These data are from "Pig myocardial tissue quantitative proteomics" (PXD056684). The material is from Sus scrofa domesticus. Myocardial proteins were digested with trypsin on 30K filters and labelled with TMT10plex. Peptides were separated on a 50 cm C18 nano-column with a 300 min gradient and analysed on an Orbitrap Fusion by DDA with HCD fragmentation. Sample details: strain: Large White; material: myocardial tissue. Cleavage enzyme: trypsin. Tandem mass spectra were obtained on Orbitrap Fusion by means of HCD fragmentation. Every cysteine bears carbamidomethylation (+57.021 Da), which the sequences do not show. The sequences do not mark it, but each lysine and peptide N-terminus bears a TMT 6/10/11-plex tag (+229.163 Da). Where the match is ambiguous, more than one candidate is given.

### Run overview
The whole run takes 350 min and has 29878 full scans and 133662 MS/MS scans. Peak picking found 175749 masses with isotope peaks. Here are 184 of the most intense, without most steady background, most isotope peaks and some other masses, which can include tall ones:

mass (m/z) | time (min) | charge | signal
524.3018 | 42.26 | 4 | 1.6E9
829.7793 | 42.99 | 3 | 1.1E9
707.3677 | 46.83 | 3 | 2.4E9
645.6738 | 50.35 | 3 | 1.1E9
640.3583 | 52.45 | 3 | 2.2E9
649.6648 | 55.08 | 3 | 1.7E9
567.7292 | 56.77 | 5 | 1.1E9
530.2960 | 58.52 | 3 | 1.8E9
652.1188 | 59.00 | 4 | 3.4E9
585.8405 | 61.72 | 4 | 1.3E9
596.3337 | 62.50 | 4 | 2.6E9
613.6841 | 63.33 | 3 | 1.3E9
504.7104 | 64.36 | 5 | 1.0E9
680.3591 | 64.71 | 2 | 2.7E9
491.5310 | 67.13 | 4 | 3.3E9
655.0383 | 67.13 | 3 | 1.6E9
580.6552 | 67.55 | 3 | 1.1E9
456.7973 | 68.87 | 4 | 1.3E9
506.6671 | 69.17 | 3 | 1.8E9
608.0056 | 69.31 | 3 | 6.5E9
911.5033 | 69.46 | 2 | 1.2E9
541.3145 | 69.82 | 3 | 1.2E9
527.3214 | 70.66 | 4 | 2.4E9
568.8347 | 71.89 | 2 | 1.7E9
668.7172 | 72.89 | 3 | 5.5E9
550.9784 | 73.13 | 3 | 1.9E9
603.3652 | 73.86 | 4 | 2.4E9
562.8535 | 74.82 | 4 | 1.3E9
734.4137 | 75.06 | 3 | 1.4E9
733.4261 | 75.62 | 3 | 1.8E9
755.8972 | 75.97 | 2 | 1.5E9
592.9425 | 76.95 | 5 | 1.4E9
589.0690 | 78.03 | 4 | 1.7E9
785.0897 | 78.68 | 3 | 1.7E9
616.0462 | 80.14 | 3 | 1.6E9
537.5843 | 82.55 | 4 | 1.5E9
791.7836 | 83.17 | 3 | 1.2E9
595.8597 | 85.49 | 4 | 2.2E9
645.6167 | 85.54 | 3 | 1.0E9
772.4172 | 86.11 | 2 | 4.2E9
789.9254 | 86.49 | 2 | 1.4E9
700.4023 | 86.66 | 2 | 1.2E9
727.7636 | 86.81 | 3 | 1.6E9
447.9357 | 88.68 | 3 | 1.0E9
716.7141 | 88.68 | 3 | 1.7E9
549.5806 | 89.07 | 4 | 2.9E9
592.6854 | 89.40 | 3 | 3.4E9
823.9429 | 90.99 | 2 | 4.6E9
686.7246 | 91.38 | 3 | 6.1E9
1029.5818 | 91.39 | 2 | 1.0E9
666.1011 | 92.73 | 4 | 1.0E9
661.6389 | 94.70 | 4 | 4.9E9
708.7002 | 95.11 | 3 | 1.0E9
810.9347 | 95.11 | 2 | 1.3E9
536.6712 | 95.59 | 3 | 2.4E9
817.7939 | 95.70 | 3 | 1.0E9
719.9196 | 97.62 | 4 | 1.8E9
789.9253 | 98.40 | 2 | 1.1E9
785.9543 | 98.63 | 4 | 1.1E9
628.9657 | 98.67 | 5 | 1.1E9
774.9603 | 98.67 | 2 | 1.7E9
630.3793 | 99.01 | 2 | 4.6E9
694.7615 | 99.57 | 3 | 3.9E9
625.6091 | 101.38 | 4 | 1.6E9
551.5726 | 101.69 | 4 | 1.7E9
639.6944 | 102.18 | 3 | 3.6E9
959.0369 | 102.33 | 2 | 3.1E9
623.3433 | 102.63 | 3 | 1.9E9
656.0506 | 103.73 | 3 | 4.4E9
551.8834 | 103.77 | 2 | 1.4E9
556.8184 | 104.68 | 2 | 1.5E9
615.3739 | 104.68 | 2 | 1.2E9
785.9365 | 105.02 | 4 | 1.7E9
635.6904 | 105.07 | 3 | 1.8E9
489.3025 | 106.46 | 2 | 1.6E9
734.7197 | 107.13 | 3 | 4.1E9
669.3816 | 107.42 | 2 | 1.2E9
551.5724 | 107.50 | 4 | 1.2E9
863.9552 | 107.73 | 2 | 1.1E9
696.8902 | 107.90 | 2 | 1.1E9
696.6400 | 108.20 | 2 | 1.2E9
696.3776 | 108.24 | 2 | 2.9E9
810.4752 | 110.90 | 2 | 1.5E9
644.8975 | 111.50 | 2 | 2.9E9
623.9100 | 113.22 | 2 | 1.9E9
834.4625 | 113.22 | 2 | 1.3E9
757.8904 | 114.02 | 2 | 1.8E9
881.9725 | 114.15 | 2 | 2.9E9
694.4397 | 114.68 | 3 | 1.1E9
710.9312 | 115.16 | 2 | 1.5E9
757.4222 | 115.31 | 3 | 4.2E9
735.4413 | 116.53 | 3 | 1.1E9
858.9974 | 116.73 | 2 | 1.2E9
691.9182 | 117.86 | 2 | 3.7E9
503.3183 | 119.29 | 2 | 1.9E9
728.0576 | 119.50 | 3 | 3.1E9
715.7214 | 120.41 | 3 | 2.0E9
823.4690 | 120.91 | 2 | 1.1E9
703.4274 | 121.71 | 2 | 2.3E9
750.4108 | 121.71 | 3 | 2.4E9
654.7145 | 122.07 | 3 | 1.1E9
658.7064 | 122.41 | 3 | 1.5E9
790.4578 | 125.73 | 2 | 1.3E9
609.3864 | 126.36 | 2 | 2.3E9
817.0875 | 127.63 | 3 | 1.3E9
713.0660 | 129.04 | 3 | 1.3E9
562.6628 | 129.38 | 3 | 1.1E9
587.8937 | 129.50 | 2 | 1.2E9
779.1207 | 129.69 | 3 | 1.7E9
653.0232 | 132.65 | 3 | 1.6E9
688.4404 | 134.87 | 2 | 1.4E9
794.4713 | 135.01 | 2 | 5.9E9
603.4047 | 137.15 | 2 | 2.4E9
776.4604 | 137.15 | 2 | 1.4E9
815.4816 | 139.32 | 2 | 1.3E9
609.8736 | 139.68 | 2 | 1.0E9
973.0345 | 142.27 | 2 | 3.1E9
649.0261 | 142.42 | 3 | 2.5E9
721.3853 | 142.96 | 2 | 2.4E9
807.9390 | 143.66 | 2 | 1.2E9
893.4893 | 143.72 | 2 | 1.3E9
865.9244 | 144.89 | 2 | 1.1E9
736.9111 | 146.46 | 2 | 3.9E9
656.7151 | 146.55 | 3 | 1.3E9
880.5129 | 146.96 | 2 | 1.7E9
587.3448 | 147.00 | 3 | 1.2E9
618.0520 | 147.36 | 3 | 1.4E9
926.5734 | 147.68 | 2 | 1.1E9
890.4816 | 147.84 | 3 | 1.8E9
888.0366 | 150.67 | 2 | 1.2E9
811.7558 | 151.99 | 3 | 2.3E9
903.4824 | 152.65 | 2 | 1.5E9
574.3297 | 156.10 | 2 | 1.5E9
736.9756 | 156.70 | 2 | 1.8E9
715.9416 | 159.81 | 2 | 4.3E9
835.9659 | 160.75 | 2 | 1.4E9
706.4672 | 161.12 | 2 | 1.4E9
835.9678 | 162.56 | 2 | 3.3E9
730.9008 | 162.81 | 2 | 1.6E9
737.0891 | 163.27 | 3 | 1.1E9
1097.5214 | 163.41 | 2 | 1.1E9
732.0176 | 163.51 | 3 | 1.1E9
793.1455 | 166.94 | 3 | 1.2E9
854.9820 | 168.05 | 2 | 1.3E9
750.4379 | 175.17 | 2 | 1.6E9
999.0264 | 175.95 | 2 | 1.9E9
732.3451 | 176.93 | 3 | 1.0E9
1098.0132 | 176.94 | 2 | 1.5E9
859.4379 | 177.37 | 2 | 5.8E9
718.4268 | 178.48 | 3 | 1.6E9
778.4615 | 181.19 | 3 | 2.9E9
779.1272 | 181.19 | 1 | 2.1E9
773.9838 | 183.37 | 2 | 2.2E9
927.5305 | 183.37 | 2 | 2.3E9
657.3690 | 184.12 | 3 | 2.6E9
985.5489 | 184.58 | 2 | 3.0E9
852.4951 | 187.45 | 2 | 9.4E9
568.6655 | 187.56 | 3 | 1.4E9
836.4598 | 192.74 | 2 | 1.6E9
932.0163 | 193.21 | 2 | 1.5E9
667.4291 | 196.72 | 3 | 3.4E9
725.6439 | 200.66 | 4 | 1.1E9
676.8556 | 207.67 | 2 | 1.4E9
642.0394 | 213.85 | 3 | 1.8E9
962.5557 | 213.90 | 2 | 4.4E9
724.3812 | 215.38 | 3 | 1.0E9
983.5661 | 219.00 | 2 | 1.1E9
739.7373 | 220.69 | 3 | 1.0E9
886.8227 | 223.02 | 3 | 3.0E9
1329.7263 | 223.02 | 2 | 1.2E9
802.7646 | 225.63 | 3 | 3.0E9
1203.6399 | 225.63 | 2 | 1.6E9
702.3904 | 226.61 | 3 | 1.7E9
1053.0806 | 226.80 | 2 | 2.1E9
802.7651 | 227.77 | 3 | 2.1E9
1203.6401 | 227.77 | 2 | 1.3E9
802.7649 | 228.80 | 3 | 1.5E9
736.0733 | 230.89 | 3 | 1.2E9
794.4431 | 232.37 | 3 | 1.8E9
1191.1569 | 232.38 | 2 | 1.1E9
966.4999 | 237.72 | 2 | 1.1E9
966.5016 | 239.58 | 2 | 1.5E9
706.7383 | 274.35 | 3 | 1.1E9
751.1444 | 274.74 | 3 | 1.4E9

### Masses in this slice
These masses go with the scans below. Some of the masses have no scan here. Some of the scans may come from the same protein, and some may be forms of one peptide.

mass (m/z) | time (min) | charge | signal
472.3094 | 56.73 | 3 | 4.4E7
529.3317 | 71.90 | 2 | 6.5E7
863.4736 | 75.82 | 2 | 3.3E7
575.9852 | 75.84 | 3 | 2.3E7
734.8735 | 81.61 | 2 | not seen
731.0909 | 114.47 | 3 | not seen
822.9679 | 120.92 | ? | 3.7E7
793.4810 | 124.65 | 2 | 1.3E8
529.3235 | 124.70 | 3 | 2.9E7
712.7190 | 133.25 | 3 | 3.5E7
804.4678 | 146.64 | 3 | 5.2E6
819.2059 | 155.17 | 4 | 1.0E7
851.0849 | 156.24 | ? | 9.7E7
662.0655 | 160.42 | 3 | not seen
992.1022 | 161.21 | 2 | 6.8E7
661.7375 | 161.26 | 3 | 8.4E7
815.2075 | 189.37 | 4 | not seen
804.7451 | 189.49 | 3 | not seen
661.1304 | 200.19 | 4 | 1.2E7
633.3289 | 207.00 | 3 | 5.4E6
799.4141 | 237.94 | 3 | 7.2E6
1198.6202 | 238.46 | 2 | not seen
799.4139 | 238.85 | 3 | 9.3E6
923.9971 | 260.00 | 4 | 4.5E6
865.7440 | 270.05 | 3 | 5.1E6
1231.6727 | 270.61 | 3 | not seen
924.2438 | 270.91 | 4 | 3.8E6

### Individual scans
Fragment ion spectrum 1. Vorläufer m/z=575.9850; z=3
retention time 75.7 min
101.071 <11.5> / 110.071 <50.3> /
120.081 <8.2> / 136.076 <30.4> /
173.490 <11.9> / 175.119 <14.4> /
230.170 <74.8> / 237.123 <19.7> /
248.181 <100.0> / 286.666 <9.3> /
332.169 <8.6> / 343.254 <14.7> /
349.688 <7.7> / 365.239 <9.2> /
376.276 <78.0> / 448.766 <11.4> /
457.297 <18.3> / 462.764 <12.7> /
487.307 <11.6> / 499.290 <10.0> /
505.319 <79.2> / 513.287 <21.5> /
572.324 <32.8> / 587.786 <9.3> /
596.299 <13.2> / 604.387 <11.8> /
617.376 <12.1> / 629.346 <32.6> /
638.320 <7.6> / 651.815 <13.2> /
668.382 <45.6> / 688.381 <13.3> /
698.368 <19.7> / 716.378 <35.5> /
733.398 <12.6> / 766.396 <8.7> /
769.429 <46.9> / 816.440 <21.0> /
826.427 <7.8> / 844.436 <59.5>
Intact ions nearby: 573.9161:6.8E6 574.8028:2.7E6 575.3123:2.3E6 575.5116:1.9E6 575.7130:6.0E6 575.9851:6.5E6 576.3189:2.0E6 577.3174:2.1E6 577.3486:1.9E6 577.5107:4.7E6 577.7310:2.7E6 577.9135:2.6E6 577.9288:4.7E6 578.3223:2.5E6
Proposed peptide: LNDGSQITYEK, near certain, 99%
Source protein: Apoptosis-inducing factor 1, mitochondrial (AIFM1, A0A0B8RTX7)
Assignments: 505.319 y2, 376.276 y1, 230.170 intact tag, 844.436 b6, 769.429 y4, 668.382 y3, 716.378 b5, 572.324 b3, 629.346 b4, 136.076 Imm-Y, 816.440 a6, 698.368 b5-H2O, 457.297 b2, 343.254 b1, 688.381 a5, 487.307 y2-H2O, 101.071 Imm-Q, 826.427 b6-H2O

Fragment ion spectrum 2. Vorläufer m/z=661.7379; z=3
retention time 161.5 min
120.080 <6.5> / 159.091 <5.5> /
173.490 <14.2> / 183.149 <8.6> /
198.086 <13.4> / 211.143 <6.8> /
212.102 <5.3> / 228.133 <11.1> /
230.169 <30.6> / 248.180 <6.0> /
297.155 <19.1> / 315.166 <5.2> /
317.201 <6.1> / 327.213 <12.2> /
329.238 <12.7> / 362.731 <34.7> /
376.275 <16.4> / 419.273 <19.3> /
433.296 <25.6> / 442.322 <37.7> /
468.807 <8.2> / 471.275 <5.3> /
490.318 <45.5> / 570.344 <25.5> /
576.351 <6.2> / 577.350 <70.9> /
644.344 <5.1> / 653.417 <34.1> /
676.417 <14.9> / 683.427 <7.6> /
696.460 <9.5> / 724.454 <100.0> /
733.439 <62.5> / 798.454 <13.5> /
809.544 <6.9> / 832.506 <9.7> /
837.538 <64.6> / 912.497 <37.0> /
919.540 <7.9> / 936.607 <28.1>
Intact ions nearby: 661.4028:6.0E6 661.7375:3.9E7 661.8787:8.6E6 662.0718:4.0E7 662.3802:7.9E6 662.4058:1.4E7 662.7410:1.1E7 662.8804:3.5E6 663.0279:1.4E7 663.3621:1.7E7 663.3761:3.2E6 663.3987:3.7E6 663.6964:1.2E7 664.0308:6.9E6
Proposed peptide: VLPNAIVQSVGVSGGK, near certain, 99%
Source protein: Apoptosis-inducing factor 1, mitochondrial (AIFM1, A0A0B8RTX7)
Assignments: 724.454 b5, 577.350 y4, 837.538 b6, 733.439 y6, 490.318 y3, 442.322 b2, 653.417 b4, 230.169 intact tag, 936.607 b7, 433.296 y2, 297.155 int. VQS-H2O, 376.275 y1, 676.417 y5, 329.238 b1, 228.133 int. VQ, 832.506 y7, 696.460 a5, 183.149 int. LP-CO, 919.540 y8, 809.544 a6, 211.143 int. LP, 212.102 int. PN, 315.166 int. VQS

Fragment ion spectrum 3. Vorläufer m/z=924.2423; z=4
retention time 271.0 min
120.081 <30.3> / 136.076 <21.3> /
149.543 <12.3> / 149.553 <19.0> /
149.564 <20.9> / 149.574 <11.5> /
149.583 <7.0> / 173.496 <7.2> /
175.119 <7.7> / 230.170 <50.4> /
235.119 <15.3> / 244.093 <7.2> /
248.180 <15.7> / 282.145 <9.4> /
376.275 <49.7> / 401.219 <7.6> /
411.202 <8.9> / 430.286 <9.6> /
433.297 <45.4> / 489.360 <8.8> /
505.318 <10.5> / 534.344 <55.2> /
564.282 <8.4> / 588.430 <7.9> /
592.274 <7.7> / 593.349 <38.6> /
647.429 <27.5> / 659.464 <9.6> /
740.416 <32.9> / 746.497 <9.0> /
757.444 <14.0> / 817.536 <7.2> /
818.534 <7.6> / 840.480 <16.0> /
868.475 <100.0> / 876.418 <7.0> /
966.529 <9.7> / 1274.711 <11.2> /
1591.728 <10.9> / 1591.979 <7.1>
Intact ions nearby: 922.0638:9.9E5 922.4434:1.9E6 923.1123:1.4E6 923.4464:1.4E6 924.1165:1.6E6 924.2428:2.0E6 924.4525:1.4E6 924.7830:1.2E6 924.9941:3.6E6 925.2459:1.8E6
Proposed peptide: SIYFQPPSFYVSAQDLPHIEN(+0.98)GGVAVLTGK, likely, 80%
Source protein: Apoptosis-inducing factor 1, mitochondrial (AIFM1, A0A0B8RTX7), if the peptide is right
Assignments: 868.475 b5, 534.344 y3, 230.170 intact tag, 376.275 y1, 433.297 y2, 593.349 b3, 740.416 b4, 120.081 Imm-F, 647.429 y4, 136.076 Imm-Y, 840.480 a5, 235.119 int. PH, 1274.711 y11, 430.286 b2, 282.145 int. PPS, 746.497 y5, 592.274 int. PPSFY, 818.534 y6 isotope, 817.536 y6, 244.093 int. QD

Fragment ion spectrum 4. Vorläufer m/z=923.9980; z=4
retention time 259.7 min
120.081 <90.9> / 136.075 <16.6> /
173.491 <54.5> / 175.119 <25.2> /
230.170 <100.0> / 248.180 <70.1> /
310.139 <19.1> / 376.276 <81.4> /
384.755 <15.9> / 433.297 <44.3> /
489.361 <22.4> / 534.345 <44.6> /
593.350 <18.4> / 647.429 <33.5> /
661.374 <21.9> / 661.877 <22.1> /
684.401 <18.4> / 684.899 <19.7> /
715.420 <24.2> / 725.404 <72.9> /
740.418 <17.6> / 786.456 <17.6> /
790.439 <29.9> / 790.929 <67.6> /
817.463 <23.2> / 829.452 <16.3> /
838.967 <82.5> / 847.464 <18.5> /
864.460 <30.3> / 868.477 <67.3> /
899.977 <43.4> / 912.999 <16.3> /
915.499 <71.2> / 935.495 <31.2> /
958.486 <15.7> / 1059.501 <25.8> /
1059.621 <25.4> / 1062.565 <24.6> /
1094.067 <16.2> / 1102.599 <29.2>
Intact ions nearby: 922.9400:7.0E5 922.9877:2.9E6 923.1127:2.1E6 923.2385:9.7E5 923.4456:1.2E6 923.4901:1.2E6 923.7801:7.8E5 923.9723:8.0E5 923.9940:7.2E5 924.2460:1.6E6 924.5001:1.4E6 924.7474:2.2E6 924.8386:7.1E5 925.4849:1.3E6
Proposed peptide: SIYFQPPSFYVSAQDLPHIENGGVAVLTGK, very likely, 90%
Source protein: Apoptosis-inducing factor 1, mitochondrial (AIFM1, A0A0B8RTX7)
Assignments: 230.170 intact tag, 120.081 Imm-F, 376.276 y1, 868.477 b5, 534.345 y3, 433.297 y2, 647.429 y4, 593.350 b3, 740.418 b4, 136.075 Imm-Y
Probable second peptide in the scan: IVSGEAEFVEVTPENLQDFVGKPVFTVER, charge 4, m/z 924.25; its peaks: 175.119 y1, 715.420 b5, 786.456 b6, 847.464 y7, 915.499 b7, 1062.565 b8

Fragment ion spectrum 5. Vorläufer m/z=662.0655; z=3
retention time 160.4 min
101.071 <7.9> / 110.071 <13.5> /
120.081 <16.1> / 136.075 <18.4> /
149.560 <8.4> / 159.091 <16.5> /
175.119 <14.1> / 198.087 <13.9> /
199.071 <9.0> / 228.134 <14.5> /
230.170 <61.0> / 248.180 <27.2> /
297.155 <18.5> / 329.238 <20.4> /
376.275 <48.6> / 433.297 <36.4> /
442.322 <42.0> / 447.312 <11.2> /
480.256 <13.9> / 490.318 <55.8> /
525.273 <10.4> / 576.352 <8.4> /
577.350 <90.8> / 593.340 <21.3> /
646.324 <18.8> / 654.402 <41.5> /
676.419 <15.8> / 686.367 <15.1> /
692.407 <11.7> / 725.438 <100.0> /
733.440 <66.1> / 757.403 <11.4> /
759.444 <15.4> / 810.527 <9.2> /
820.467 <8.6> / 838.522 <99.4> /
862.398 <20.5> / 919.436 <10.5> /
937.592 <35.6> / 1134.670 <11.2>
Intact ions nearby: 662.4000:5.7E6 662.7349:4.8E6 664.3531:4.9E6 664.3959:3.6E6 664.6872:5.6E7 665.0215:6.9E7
Relative to scan 2, this peptide measures about 0.98 Da heavier. Recurring here: scan 2's b1, b2, y1, y2, y3, y4, y5 and y6. Shifted by that mass: scan 2's b4 to 654.402, b5 to 725.438, b6 to 838.522, b7 to 937.592.
Proposed peptide: VLPN(+0.98)AIVQSVGVSGGK, near certain, 98%
Source protein: Apoptosis-inducing factor 1, mitochondrial (AIFM1, A0A0B8RTX7)
Assignments: 725.438 b5, 838.522 b6, 577.350 y4, 733.440 y6, 230.170 intact tag, 490.318 y3, 376.275 y1, 442.322 b2, 654.402 b4, 433.297 y2, 937.592 b7, 329.238 b1, 676.419 y5, 228.134 int. VQ, 1134.670 b9-H2O, 810.527 a6, 101.071 Imm-Q

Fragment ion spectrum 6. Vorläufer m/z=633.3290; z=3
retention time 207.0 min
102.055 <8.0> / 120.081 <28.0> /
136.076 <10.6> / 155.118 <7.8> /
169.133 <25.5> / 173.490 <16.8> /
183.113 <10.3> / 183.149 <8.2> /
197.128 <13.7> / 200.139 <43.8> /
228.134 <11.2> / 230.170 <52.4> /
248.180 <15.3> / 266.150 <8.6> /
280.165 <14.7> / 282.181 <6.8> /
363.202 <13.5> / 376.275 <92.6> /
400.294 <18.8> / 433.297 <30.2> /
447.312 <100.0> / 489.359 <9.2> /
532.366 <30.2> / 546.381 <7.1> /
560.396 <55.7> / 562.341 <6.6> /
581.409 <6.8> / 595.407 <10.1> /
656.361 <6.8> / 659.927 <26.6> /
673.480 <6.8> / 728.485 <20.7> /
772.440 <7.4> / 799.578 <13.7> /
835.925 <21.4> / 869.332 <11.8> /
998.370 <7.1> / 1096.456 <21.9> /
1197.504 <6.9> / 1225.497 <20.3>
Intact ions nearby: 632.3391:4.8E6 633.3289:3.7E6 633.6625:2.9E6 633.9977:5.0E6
Proposed peptide: no reliable match

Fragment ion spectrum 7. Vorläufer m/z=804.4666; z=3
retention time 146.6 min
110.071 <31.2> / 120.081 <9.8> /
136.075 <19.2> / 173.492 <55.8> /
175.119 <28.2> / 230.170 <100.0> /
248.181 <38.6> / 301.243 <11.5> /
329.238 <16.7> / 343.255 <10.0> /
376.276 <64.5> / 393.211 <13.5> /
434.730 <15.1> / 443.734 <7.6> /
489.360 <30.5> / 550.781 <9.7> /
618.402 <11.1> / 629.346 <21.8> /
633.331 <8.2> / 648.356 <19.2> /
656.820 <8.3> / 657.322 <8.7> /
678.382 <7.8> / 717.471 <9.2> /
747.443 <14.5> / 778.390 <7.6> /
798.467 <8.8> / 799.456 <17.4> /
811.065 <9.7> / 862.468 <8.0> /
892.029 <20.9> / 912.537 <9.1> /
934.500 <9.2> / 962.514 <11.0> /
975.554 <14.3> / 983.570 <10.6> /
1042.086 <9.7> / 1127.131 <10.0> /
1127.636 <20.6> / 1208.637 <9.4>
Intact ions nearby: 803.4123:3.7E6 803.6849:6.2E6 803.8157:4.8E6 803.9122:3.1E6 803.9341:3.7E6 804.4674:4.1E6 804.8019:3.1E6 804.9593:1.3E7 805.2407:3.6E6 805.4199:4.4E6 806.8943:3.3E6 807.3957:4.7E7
Proposed peptide: VGQDLGIAPTVIRDEELK, near certain, 99%
Source protein: Aminopeptidase like 1 (NPEPL1, A0A8D0MFP7)
Assignments: 230.170 intact tag, 376.276 y1, 489.360 y2, 629.346 b4, 892.029 y14 2+, 799.456 b6, 329.238 b1, 747.443 y4, 301.243 a1, 618.402 y3, 983.570 b8, 1042.086 y17 2+, 912.537 b7, 798.467 precursor-H2O 3+, 862.468 y5

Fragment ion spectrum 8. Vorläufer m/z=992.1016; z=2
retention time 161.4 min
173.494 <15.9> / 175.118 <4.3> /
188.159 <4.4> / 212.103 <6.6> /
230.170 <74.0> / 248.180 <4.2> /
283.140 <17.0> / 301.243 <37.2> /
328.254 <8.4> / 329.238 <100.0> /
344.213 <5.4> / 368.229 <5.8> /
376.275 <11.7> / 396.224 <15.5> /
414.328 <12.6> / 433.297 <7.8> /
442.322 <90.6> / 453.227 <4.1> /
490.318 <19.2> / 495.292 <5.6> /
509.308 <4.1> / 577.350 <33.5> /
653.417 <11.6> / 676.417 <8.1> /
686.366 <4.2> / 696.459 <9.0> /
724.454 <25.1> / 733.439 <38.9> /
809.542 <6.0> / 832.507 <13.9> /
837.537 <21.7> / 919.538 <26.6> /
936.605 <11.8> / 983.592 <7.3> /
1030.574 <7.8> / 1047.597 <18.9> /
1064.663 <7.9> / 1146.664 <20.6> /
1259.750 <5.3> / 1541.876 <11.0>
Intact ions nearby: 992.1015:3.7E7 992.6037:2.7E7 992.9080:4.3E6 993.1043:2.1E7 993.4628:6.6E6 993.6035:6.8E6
The same neutral mass as scan 2, at another charge and at about the same time. Shared peaks include that scan's y1, y2, y3, y4, y5, y6, y7 and y8.
Proposed peptide: VLPNAIVQSVGVSGGK, near certain, 99%
Source protein: Apoptosis-inducing factor 1, mitochondrial (AIFM1, A0A0B8RTX7)
Assignments: 329.238 b1, 442.322 b2, 230.170 intact tag, 733.439 y6, 301.243 a1, 577.350 y4, 919.538 y8, 724.454 b5, 837.537 b6, 1146.664 y10, 490.318 y3, 1047.597 y9, 283.140 int. PNA, 396.224 int. LPNA, 832.507 y7, 414.328 a2, 936.605 b7, 376.275 y1, 653.417 b4, 1541.876 y14, 696.459 a5, 676.417 y5, 1064.663 b8, 433.297 y2, 1030.574 y9-NH3, 983.592 precursor-NH3 2+, 212.103 int. PN, 809.542 a6, 495.292 int. PNAIV, 1259.750 y11

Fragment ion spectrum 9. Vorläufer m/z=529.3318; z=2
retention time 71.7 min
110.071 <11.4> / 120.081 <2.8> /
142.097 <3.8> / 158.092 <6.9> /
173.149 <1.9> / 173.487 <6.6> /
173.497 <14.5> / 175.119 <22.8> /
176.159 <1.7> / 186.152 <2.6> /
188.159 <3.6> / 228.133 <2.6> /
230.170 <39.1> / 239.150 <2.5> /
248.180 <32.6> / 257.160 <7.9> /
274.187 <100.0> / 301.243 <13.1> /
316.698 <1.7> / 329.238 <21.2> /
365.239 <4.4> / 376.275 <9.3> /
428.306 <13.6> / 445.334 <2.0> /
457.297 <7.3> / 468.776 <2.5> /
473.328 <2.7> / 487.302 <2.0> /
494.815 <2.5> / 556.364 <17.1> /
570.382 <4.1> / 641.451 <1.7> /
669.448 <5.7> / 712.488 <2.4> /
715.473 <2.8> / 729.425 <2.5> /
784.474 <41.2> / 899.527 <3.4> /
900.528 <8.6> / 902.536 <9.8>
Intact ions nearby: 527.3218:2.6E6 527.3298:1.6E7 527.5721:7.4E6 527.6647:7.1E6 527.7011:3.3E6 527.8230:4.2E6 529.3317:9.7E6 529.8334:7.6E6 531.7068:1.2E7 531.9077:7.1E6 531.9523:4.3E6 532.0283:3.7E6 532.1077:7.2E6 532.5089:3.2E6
Proposed peptide: VVQLDVR, near certain, 99%
Source protein: Apoptosis-inducing factor 1, mitochondrial (AIFM1, A0A0B8RTX7)
Assignments: 274.187 y2, 784.474 b5, 230.170 intact tag, 175.119 y1, 329.238 b1, 556.364 b3, 428.306 b2, 301.243 a1, 257.160 y2-NH3, 158.092 y1-NH3, 669.448 b4, 228.133 int. VQ, 729.425 y6, 641.451 a4

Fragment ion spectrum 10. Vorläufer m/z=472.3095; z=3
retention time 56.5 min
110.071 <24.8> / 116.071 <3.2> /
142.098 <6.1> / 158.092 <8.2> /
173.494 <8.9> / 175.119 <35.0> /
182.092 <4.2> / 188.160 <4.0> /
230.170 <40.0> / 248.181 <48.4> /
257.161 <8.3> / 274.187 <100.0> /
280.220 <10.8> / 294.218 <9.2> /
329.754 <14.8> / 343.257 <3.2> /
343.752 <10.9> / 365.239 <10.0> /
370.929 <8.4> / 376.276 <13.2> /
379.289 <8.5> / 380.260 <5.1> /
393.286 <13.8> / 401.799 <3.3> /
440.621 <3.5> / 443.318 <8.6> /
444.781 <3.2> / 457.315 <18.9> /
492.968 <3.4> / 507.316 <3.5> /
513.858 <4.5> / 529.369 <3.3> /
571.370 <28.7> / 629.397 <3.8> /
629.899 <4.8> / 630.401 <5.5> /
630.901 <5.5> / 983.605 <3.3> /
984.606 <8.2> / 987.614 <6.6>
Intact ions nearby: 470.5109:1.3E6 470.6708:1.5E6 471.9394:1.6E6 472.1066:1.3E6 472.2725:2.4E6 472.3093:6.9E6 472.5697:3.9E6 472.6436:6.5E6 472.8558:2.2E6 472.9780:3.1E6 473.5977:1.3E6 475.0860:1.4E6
Proposed peptide: KVVQLDVR, near certain, 99%
Source protein: Apoptosis-inducing factor 1, mitochondrial (AIFM1, A0A0B8RTX7)
Assignments: 274.187 y2, 230.170 intact tag, 175.119 y1, 571.370 b6 2+, 457.315 b4 2+, 393.286 b3 2+, 343.752 b2 2+, 294.218 b1 2+, 257.161 y2-NH3, 158.092 y1-NH3, 513.858 b5 2+

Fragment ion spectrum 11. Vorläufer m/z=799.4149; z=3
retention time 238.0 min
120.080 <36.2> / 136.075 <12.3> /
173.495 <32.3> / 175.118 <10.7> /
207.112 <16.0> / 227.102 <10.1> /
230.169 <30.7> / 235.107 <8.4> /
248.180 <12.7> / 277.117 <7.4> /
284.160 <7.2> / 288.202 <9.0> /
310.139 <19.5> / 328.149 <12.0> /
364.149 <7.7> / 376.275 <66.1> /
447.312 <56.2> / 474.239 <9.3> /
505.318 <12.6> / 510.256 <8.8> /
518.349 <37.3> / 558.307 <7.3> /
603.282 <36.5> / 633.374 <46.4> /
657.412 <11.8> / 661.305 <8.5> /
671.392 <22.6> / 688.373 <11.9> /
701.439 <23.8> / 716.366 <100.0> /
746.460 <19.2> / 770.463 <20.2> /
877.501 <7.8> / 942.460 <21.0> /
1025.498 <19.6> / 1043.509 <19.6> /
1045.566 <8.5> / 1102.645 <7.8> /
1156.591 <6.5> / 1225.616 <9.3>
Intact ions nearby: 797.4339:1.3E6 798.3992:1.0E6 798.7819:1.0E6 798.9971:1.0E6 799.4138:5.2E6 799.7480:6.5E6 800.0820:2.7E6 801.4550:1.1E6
Proposed peptide: EDEIPETISFEMLDAAK, near certain, 99%
Source protein: Protein FAM162A (FAM162A, A0A8D1MEG5)
Assignments: 716.366 b4, 376.275 y1, 447.312 y2, 633.374 y4, 518.349 y3, 603.282 b3, 120.080 Imm-F, 230.169 intact tag, 942.460 b6, 1025.498 b7-H2O, 1043.509 b7, 310.139 int. PET-H2O, 746.460 y5, 207.112 int. SF-CO, 328.149 int. PET, 688.373 a4, 227.102 int. PE, 474.239 b2, 1225.616 b9-H2O, 235.107 int. SF, 877.501 y6, 364.149 int. SFE, 277.117 int. FE, 1156.591 b8

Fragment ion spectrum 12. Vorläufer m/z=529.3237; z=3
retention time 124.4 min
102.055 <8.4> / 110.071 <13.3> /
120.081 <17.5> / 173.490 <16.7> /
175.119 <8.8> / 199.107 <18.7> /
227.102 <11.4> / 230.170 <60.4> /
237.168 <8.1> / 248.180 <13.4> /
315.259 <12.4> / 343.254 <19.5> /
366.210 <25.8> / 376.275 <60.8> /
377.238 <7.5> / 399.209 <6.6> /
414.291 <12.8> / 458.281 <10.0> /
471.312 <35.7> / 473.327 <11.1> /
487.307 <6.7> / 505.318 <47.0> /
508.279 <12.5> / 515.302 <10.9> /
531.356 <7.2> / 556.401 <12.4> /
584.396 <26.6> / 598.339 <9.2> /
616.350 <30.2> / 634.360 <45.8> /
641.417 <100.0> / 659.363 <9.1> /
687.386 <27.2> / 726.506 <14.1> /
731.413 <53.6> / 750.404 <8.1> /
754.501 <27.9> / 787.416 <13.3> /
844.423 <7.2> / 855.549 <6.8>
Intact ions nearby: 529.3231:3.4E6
Proposed peptide: IAGLGLTPEEK, near certain, 99%
Source protein: Apoptosis-inducing factor 1, mitochondrial (AIFM1, A0A0B8RTX7)
Assignments: 641.417 b5, 376.275 y1, 230.170 intact tag, 731.413 y4, 505.318 y2, 634.360 y3, 471.312 b3, 616.350 y3-H2O, 754.501 b6, 584.396 b4, 366.210 y4 2+, 343.254 b1, 199.107 int. TP, 726.506 a6, 414.291 b2, 556.401 a4, 315.259 a1, 227.102 int. PE, 102.055 Imm-E, 855.549 b7, 487.307 y2-H2O

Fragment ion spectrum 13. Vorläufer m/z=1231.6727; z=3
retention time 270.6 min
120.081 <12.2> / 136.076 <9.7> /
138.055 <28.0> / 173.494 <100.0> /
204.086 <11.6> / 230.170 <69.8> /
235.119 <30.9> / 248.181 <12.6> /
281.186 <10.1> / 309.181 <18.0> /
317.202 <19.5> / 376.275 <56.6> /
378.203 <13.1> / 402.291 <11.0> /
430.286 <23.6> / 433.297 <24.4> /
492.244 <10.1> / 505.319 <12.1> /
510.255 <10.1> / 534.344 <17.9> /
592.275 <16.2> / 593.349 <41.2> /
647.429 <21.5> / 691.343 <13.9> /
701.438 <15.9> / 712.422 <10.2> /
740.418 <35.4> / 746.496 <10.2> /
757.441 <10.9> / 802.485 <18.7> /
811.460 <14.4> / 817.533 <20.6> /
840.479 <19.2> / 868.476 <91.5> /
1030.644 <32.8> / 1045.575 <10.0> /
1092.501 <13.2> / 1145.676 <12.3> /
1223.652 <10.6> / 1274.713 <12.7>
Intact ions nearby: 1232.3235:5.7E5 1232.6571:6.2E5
The same neutral mass as scan 4, in a different charge state, but 11 min later. The peaks in common include scan 4's b3, b4, b5, y1, y2, y3 and y4.
Proposed peptide: SIYFQPPSFYVSAQDLPHIENGGVAVLTGK, very likely, 90%
Source protein: Apoptosis-inducing factor 1, mitochondrial (AIFM1, A0A0B8RTX7)
Assignments: 868.476 b5, 230.170 intact tag, 376.275 y1, 593.349 b3, 740.418 b4, 1030.644 y9, 235.119 int. PH, 433.297 y2, 430.286 b2, 647.429 y4, 817.533 y6, 317.202 b1, 840.479 a5, 534.344 y3, 592.275 int. PPSFY, 691.343 int. PPSFYV, 120.081 Imm-F, 402.291 a2, 712.422 a4, 746.496 y5, 136.076 Imm-Y

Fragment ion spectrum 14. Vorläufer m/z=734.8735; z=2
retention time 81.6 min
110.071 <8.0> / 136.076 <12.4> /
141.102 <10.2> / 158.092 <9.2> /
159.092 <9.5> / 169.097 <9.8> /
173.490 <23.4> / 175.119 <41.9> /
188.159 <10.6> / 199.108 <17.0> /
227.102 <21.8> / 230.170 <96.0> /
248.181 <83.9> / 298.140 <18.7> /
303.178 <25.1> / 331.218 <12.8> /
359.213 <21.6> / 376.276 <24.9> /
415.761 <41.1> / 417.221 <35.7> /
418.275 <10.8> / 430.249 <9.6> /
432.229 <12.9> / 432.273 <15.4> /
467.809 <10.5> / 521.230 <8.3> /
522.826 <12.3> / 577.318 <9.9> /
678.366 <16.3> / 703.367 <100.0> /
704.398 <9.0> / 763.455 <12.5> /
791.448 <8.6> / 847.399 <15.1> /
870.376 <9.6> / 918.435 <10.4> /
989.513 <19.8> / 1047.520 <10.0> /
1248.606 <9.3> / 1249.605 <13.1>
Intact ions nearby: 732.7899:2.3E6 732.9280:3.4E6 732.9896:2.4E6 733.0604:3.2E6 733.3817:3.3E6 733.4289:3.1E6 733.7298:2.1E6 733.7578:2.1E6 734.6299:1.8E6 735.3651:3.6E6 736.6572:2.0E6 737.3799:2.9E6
Proposed peptide: SDAFASACALAR, toss-up, 60%
Source protein: Aminopeptidase like 1 (NPEPL1, A0A8D0MFP7), if the peptide is right
Assignments: 703.367 b5-H2O, 230.170 intact tag, 175.119 y1, 432.229 b2, 158.092 y1-NH3

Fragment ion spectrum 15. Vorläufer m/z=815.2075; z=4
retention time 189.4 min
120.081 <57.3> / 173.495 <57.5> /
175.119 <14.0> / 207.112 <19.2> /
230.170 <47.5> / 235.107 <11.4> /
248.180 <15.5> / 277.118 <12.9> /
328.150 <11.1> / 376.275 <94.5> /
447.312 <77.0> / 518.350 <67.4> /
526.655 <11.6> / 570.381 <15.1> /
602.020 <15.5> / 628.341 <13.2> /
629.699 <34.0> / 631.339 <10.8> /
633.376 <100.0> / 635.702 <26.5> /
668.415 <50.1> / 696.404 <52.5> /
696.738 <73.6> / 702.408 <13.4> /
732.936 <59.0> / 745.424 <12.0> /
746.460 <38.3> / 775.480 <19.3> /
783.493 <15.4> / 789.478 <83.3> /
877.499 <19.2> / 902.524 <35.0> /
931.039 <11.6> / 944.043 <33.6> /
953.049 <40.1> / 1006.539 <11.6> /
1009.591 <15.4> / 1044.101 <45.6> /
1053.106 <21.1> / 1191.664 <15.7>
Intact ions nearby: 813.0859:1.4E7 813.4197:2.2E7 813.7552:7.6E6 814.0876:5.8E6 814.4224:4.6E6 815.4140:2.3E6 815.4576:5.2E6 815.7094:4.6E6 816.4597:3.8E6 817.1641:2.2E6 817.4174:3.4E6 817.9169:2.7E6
Relative to scan 11, the neutral mass is about 861.58 Da heavier. The peaks in common include that scan's y1, y2, y3, y4, y5 and y6.
Proposed peptide: FKKEDEIPETISFEMLDAAK, near certain, 99%
Source protein: Protein FAM162A (FAM162A, A0A8D1MEG5)
Assignments: 633.376 y4, 376.275 y1, 789.478 b7 2+, 447.312 y2, 518.350 y3, 732.936 b6 2+, 120.081 Imm-F, 668.415 b5 2+, 230.170 intact tag, 1044.101 b12-H2O 2+, 953.049 b10 2+, 746.460 y5, 902.524 b9 2+, 944.043 b10-H2O 2+, 635.702 b10 3+, 1053.106 b12 2+, 207.112 int. SF-CO, 877.499 y6, 602.020 b9 3+, 1009.591 b11 2+, 702.408 b12 3+, 277.118 int. FE, 1006.539 y7, 526.655 b7 3+, 235.107 int. SF, 328.150 int. PET

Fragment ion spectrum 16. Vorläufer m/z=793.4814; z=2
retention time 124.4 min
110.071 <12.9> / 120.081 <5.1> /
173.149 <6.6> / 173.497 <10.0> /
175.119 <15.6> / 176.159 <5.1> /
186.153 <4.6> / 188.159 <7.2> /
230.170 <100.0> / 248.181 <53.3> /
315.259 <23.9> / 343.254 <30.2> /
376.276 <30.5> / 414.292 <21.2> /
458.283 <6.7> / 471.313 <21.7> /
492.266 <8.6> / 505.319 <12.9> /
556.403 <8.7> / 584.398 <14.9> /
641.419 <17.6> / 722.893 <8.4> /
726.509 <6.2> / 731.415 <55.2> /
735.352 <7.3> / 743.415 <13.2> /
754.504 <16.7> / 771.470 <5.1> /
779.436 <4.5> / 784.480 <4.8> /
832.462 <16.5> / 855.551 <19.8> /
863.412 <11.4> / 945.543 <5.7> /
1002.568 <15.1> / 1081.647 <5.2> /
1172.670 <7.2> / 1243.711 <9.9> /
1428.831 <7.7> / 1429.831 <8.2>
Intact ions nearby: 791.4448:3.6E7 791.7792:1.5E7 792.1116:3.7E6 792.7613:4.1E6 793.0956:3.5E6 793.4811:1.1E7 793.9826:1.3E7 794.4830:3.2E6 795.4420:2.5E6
Same neutral mass as scan 12, in a different charge state and at about the same time. The peaks in common include that scan's b3, b4, b5, b6, b7, y1, y2 and y4.
Proposed peptide: IAGLGLTPEEK, near certain, 99%
Source protein: Apoptosis-inducing factor 1, mitochondrial (AIFM1, A0A0B8RTX7)
Assignments: 230.170 intact tag, 731.415 y4, 376.276 y1, 343.254 b1, 315.259 a1, 471.313 b3, 414.292 b2, 855.551 b7, 641.419 b5, 754.504 b6, 832.462 y5, 1002.568 y7, 584.398 b4, 505.319 y2, 1243.711 y10, 556.403 a4, 1172.670 y9, 726.509 a6, 945.543 y6, 1081.647 b9, 784.480 precursor-H2O 2+

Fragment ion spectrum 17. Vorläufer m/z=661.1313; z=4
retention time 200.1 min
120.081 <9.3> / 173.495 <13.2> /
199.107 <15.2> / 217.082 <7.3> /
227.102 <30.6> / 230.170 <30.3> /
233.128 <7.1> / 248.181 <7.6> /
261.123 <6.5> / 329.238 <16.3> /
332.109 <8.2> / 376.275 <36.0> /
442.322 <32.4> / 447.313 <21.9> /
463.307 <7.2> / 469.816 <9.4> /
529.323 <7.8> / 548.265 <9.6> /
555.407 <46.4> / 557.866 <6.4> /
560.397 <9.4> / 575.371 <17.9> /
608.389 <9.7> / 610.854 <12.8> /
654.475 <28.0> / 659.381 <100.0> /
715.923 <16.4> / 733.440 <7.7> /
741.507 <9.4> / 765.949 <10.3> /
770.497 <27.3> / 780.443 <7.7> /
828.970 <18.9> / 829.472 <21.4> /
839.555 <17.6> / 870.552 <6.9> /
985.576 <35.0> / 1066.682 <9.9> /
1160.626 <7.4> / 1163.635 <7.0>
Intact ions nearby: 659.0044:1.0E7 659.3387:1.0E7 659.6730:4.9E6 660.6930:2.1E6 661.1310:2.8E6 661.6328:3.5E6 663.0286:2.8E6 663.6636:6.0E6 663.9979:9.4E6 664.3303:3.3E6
Proposed peptide: VLIVSEDPELPYMRPPLSK, near certain, 99%
Source protein: Apoptosis-inducing factor 1, mitochondrial (AIFM1, A0A0B8RTX7)
Assignments: 659.381 y9 2+, 555.407 b3, 376.275 y1, 985.576 b7, 442.322 b2, 227.102 int. PE, 230.170 intact tag, 654.475 b4, 770.497 y5, 829.472 y12 2+ isotope, 828.970 y12 2+, 715.923 y10 2+, 329.238 b1, 199.107 int. PE-CO, 610.854 y8 2+, 548.265 int. PYMR, 741.507 b5, 332.109 int. SED, 529.323 y7 2+, 780.443 y11 2+, 217.082 int. SE, 463.307 y2, 233.128 int. PY-CO, 870.552 b6, 261.123 int. PY

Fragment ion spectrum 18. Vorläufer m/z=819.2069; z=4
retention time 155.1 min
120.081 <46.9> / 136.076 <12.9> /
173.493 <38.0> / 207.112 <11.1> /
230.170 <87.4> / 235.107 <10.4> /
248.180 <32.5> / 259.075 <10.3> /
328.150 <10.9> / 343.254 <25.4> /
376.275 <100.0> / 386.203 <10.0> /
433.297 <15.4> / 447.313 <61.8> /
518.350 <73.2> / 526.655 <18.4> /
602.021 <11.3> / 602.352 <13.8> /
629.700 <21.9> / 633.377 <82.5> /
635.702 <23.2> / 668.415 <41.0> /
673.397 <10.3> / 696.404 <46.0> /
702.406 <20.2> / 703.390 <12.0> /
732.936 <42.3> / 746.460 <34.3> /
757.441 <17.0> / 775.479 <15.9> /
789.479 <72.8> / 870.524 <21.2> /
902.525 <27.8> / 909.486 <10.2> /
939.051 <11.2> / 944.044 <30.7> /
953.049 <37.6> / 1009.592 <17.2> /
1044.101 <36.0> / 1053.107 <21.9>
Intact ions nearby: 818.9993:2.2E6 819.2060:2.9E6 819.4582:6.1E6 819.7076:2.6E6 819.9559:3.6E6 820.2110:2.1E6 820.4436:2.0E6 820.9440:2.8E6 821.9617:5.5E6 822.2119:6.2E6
Against scan 15, this peptide measures about 16.00 Da heavier. Shared peaks include scan 15's b11 2+, b12 2+, b12 3+, y1, y2, y3, y4 and y5.
Proposed peptide: FKKEDEIPETISFEM(+15.99)LDAAK, near certain, 99%
Source protein: Protein FAM162A (FAM162A, A0A8D1MEG5)
Assignments: 376.275 y1, 230.170 intact tag, 633.377 y4, 518.350 y3, 789.479 b7 2+, 447.313 y2, 120.081 Imm-F, 732.936 b6 2+, 668.415 b5 2+, 953.049 b10 2+, 1044.101 b12-H2O 2+, 746.460 y5, 944.044 b10-H2O 2+, 902.525 b9 2+, 635.702 b10 3+, 1053.107 b12 2+, 702.406 b12 3+, 526.655 b7 3+, 1009.592 b11 2+, 602.352 b9 3+ isotope, 602.021 b9 3+, 207.112 int. SF-CO, 328.150 int. PET, 235.107 int. SF, 673.397 b11 3+

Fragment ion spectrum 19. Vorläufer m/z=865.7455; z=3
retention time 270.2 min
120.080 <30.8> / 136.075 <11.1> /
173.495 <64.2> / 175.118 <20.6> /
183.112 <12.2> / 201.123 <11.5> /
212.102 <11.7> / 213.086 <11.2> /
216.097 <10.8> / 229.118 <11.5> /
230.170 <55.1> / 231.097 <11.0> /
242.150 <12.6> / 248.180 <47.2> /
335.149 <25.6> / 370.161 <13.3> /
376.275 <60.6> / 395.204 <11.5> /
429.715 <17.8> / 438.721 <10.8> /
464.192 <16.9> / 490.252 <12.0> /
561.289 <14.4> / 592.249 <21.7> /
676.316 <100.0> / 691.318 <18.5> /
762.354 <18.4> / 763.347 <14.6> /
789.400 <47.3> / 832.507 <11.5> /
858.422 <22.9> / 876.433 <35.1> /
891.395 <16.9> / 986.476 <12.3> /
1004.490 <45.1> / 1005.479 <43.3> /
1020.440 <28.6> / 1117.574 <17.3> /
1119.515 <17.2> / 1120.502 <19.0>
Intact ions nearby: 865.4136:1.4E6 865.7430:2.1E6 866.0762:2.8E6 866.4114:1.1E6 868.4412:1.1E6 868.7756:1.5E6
Proposed peptide: no confident match
A peptide near this m/z would explain some peaks: MEADLSQLQTEVEEAVQECR, charge 3, m/z 865.41; its peaks: 175.118 y1, 335.149 y2, 464.192 y3, 490.252 b2, 561.289 b3, 592.249 y4, 676.316 b4, 691.318 y5, 762.354 y6, 789.400 b5, 876.433 b6, 891.395 y7, 1004.490 b7, 1020.440 y8, 1117.574 b8, 1119.515 y9

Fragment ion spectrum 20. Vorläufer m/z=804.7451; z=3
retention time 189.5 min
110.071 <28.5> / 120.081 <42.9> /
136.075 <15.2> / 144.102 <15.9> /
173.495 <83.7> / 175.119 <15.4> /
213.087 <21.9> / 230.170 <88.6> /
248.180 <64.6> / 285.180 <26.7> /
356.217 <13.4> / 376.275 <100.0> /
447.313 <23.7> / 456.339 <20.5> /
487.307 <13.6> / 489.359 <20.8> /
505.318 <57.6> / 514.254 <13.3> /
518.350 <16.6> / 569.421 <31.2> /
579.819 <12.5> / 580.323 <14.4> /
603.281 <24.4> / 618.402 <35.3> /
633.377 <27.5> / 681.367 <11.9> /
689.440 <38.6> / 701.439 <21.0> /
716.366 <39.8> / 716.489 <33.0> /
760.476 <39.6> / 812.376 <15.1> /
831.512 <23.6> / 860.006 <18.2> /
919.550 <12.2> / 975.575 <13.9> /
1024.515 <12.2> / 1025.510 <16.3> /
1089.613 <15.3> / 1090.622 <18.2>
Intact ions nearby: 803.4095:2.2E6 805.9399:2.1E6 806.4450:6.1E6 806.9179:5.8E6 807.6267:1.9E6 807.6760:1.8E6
Against scan 11, this peptide measures about 15.99 Da heavier. Recurring here: that scan's b3, b4, y1, y2, y3 and y4.
Proposed peptide: EDEIPETISFEM(+15.99)LDAAK, very likely, 90%
Source protein: Protein FAM162A (FAM162A, A0A8D1MEG5)
Assignments: 376.275 y1, 230.170 intact tag, 120.081 Imm-F, 716.366 b4, 633.377 y4, 603.281 b3, 447.313 y2, 518.350 y3

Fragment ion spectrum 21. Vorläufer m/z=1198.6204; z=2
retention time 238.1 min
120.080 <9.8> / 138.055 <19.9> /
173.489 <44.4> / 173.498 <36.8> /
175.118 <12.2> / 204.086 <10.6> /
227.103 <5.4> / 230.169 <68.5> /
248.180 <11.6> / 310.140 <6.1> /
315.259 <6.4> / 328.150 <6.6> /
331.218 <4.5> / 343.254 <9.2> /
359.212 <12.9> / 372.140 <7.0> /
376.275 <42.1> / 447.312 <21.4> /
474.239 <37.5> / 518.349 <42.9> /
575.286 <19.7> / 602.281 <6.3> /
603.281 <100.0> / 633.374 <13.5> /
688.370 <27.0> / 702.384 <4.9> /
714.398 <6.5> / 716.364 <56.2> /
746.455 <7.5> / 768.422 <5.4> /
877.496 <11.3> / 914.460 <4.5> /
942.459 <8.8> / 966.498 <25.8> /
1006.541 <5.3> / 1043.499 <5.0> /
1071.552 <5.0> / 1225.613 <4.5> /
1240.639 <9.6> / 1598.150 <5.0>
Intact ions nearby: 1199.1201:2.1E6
Same neutral mass as scan 11, at another charge and at about the same time. Shared peaks include scan 11's b6, b7, y1, y2, y3, y4, y5 and y6.
Proposed peptide: EDEIPETISFEMLDAAK, near certain, 99%
Source protein: Protein FAM162A (FAM162A, A0A8D1MEG5)
Assignments: 603.281 b3, 230.169 intact tag, 716.364 b4, 518.349 y3, 376.275 y1, 474.239 b2, 688.370 a4, 447.312 y2, 575.286 a3, 633.374 y4, 359.212 b1, 877.496 y6, 120.080 Imm-F, 1240.639 y9, 942.459 b6, 746.455 y5, 328.150 int. PET, 310.140 int. PET-H2O, 227.103 int. PE, 1006.541 y7, 1043.499 b7, 914.460 a6, 331.218 a1, 1225.613 b9-H2O

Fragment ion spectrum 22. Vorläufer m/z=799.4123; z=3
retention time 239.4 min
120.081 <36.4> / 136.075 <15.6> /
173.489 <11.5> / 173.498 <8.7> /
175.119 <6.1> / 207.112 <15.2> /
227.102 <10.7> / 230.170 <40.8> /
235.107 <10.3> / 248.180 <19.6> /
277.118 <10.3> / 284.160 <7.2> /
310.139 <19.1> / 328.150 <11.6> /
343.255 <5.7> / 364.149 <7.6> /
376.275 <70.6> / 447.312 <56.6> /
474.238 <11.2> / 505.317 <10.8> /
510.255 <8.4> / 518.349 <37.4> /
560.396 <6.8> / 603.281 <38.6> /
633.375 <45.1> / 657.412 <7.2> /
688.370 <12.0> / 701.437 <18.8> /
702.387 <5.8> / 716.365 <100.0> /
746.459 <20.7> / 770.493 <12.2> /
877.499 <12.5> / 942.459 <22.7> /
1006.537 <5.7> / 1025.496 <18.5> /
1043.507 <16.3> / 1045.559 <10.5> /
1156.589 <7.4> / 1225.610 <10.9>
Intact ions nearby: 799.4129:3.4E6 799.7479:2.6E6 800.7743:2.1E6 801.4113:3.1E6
Same precursor as scan 11. Recurring here: that scan's b7, b8, y1, y2, y3, y4, y5 and y6.
Proposed peptide: EDEIPETISFEMLDAAK, near certain, 99%
Source protein: Protein FAM162A (FAM162A, A0A8D1MEG5)
Assignments: 716.365 b4, 376.275 y1, 447.312 y2, 633.375 y4, 230.170 intact tag, 603.281 b3, 518.349 y3, 120.081 Imm-F, 942.459 b6, 746.459 y5, 310.139 int. PET-H2O, 1025.496 b7-H2O, 1043.507 b7, 207.112 int. SF-CO, 877.499 y6, 688.370 a4, 328.150 int. PET, 474.238 b2, 1225.610 b9-H2O, 227.102 int. PE, 277.118 int. FE, 235.107 int. SF, 364.149 int. SFE, 1156.589 b8, 1006.537 y7

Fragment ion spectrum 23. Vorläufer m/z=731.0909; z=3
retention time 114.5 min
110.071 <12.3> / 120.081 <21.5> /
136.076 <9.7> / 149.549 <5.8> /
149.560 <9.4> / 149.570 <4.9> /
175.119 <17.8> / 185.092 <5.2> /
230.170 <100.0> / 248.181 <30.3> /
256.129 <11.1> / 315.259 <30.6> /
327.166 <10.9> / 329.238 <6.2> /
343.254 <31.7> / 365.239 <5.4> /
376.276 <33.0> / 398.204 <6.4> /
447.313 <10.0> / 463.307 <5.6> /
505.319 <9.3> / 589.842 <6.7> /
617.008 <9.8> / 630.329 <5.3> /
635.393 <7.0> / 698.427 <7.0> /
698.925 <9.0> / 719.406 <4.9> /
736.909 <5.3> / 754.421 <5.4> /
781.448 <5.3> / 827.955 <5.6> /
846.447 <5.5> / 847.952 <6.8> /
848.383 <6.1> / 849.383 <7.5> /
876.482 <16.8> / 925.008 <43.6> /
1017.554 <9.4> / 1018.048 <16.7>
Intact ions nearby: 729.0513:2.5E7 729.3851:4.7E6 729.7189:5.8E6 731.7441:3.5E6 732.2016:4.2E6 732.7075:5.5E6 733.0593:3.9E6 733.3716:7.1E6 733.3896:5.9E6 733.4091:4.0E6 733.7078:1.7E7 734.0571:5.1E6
Proposed peptide: IPPFSLESNKDEK, near certain, 99%
Source protein: Polymerase delta-interacting protein 2 (A0A8D0N230)
Assignments: 230.170 intact tag, 925.008 y12 2+, 376.276 y1, 343.254 b1, 315.259 a1, 120.081 Imm-F, 876.482 y11 2+, 617.008 y12 3+, 505.319 y2, 589.842 y6 2+, 827.955 y10 2+, 754.421 y9 2+

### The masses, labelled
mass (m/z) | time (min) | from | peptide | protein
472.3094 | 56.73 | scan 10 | KVVQLDVR | AIFM1
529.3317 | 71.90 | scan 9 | VVQLDVR | AIFM1
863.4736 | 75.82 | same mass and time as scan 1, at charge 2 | LNDGSQITYEK | AIFM1
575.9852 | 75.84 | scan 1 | LNDGSQITYEK | AIFM1
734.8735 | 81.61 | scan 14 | SDAFASACALAR (uncertain) | NPEPL1, if the peptide is right
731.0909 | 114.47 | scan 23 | IPPFSLESNKDEK | Polymerase delta-interacting protein 2 (A0A8D0N230)
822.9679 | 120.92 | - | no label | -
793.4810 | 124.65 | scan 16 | IAGLGLTPEEK | AIFM1
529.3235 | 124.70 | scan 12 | IAGLGLTPEEK | AIFM1
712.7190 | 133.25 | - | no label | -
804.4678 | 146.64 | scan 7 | VGQDLGIAPTVIRDEELK | NPEPL1
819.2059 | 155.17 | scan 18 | FKKEDEIPETISFEM(+15.99)LDAAK | FAM162A
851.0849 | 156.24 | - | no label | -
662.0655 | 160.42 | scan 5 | VLPN(+0.98)AIVQSVGVSGGK | AIFM1
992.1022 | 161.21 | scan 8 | VLPNAIVQSVGVSGGK | AIFM1
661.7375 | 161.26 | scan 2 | VLPNAIVQSVGVSGGK | AIFM1
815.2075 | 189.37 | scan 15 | FKKEDEIPETISFEMLDAAK | FAM162A
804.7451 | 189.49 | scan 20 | EDEIPETISFEM(+15.99)LDAAK | FAM162A
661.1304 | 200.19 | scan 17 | VLIVSEDPELPYMRPPLSK | AIFM1
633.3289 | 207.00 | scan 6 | no label | -
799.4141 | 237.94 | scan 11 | EDEIPETISFEMLDAAK | FAM162A
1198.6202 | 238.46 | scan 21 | EDEIPETISFEMLDAAK | FAM162A
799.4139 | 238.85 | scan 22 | EDEIPETISFEMLDAAK | FAM162A
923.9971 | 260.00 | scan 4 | SIYFQPPSFYVSAQDLPHIENGGVAVLTGK | AIFM1
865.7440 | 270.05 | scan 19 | no label | -
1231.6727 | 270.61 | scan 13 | SIYFQPPSFYVSAQDLPHIENGGVAVLTGK | AIFM1
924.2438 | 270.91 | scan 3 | SIYFQPPSFYVSAQDLPHIEN(+0.98)GGVAVLTGK (uncertain) | AIFM1, if the peptide is right

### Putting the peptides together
- Scans 1, 2, 4, 5, 8, 9, 10, 12, 13, 16 and 17: 7 peptides of Apoptosis-inducing factor 1, mitochondrial (AIFM1, A0A0B8RTX7). These scans cover residues 99-109, 159-177, 202-239, 245-255 and 363-378 of its 613 residues. Scan 3 may belong here too.
- Scans 11, 15, 18, 20, 21 and 22: 2 peptides of Protein FAM162A (FAM162A, A0A8D1MEG5). These scans cover residues 80-99 of its 157 residues.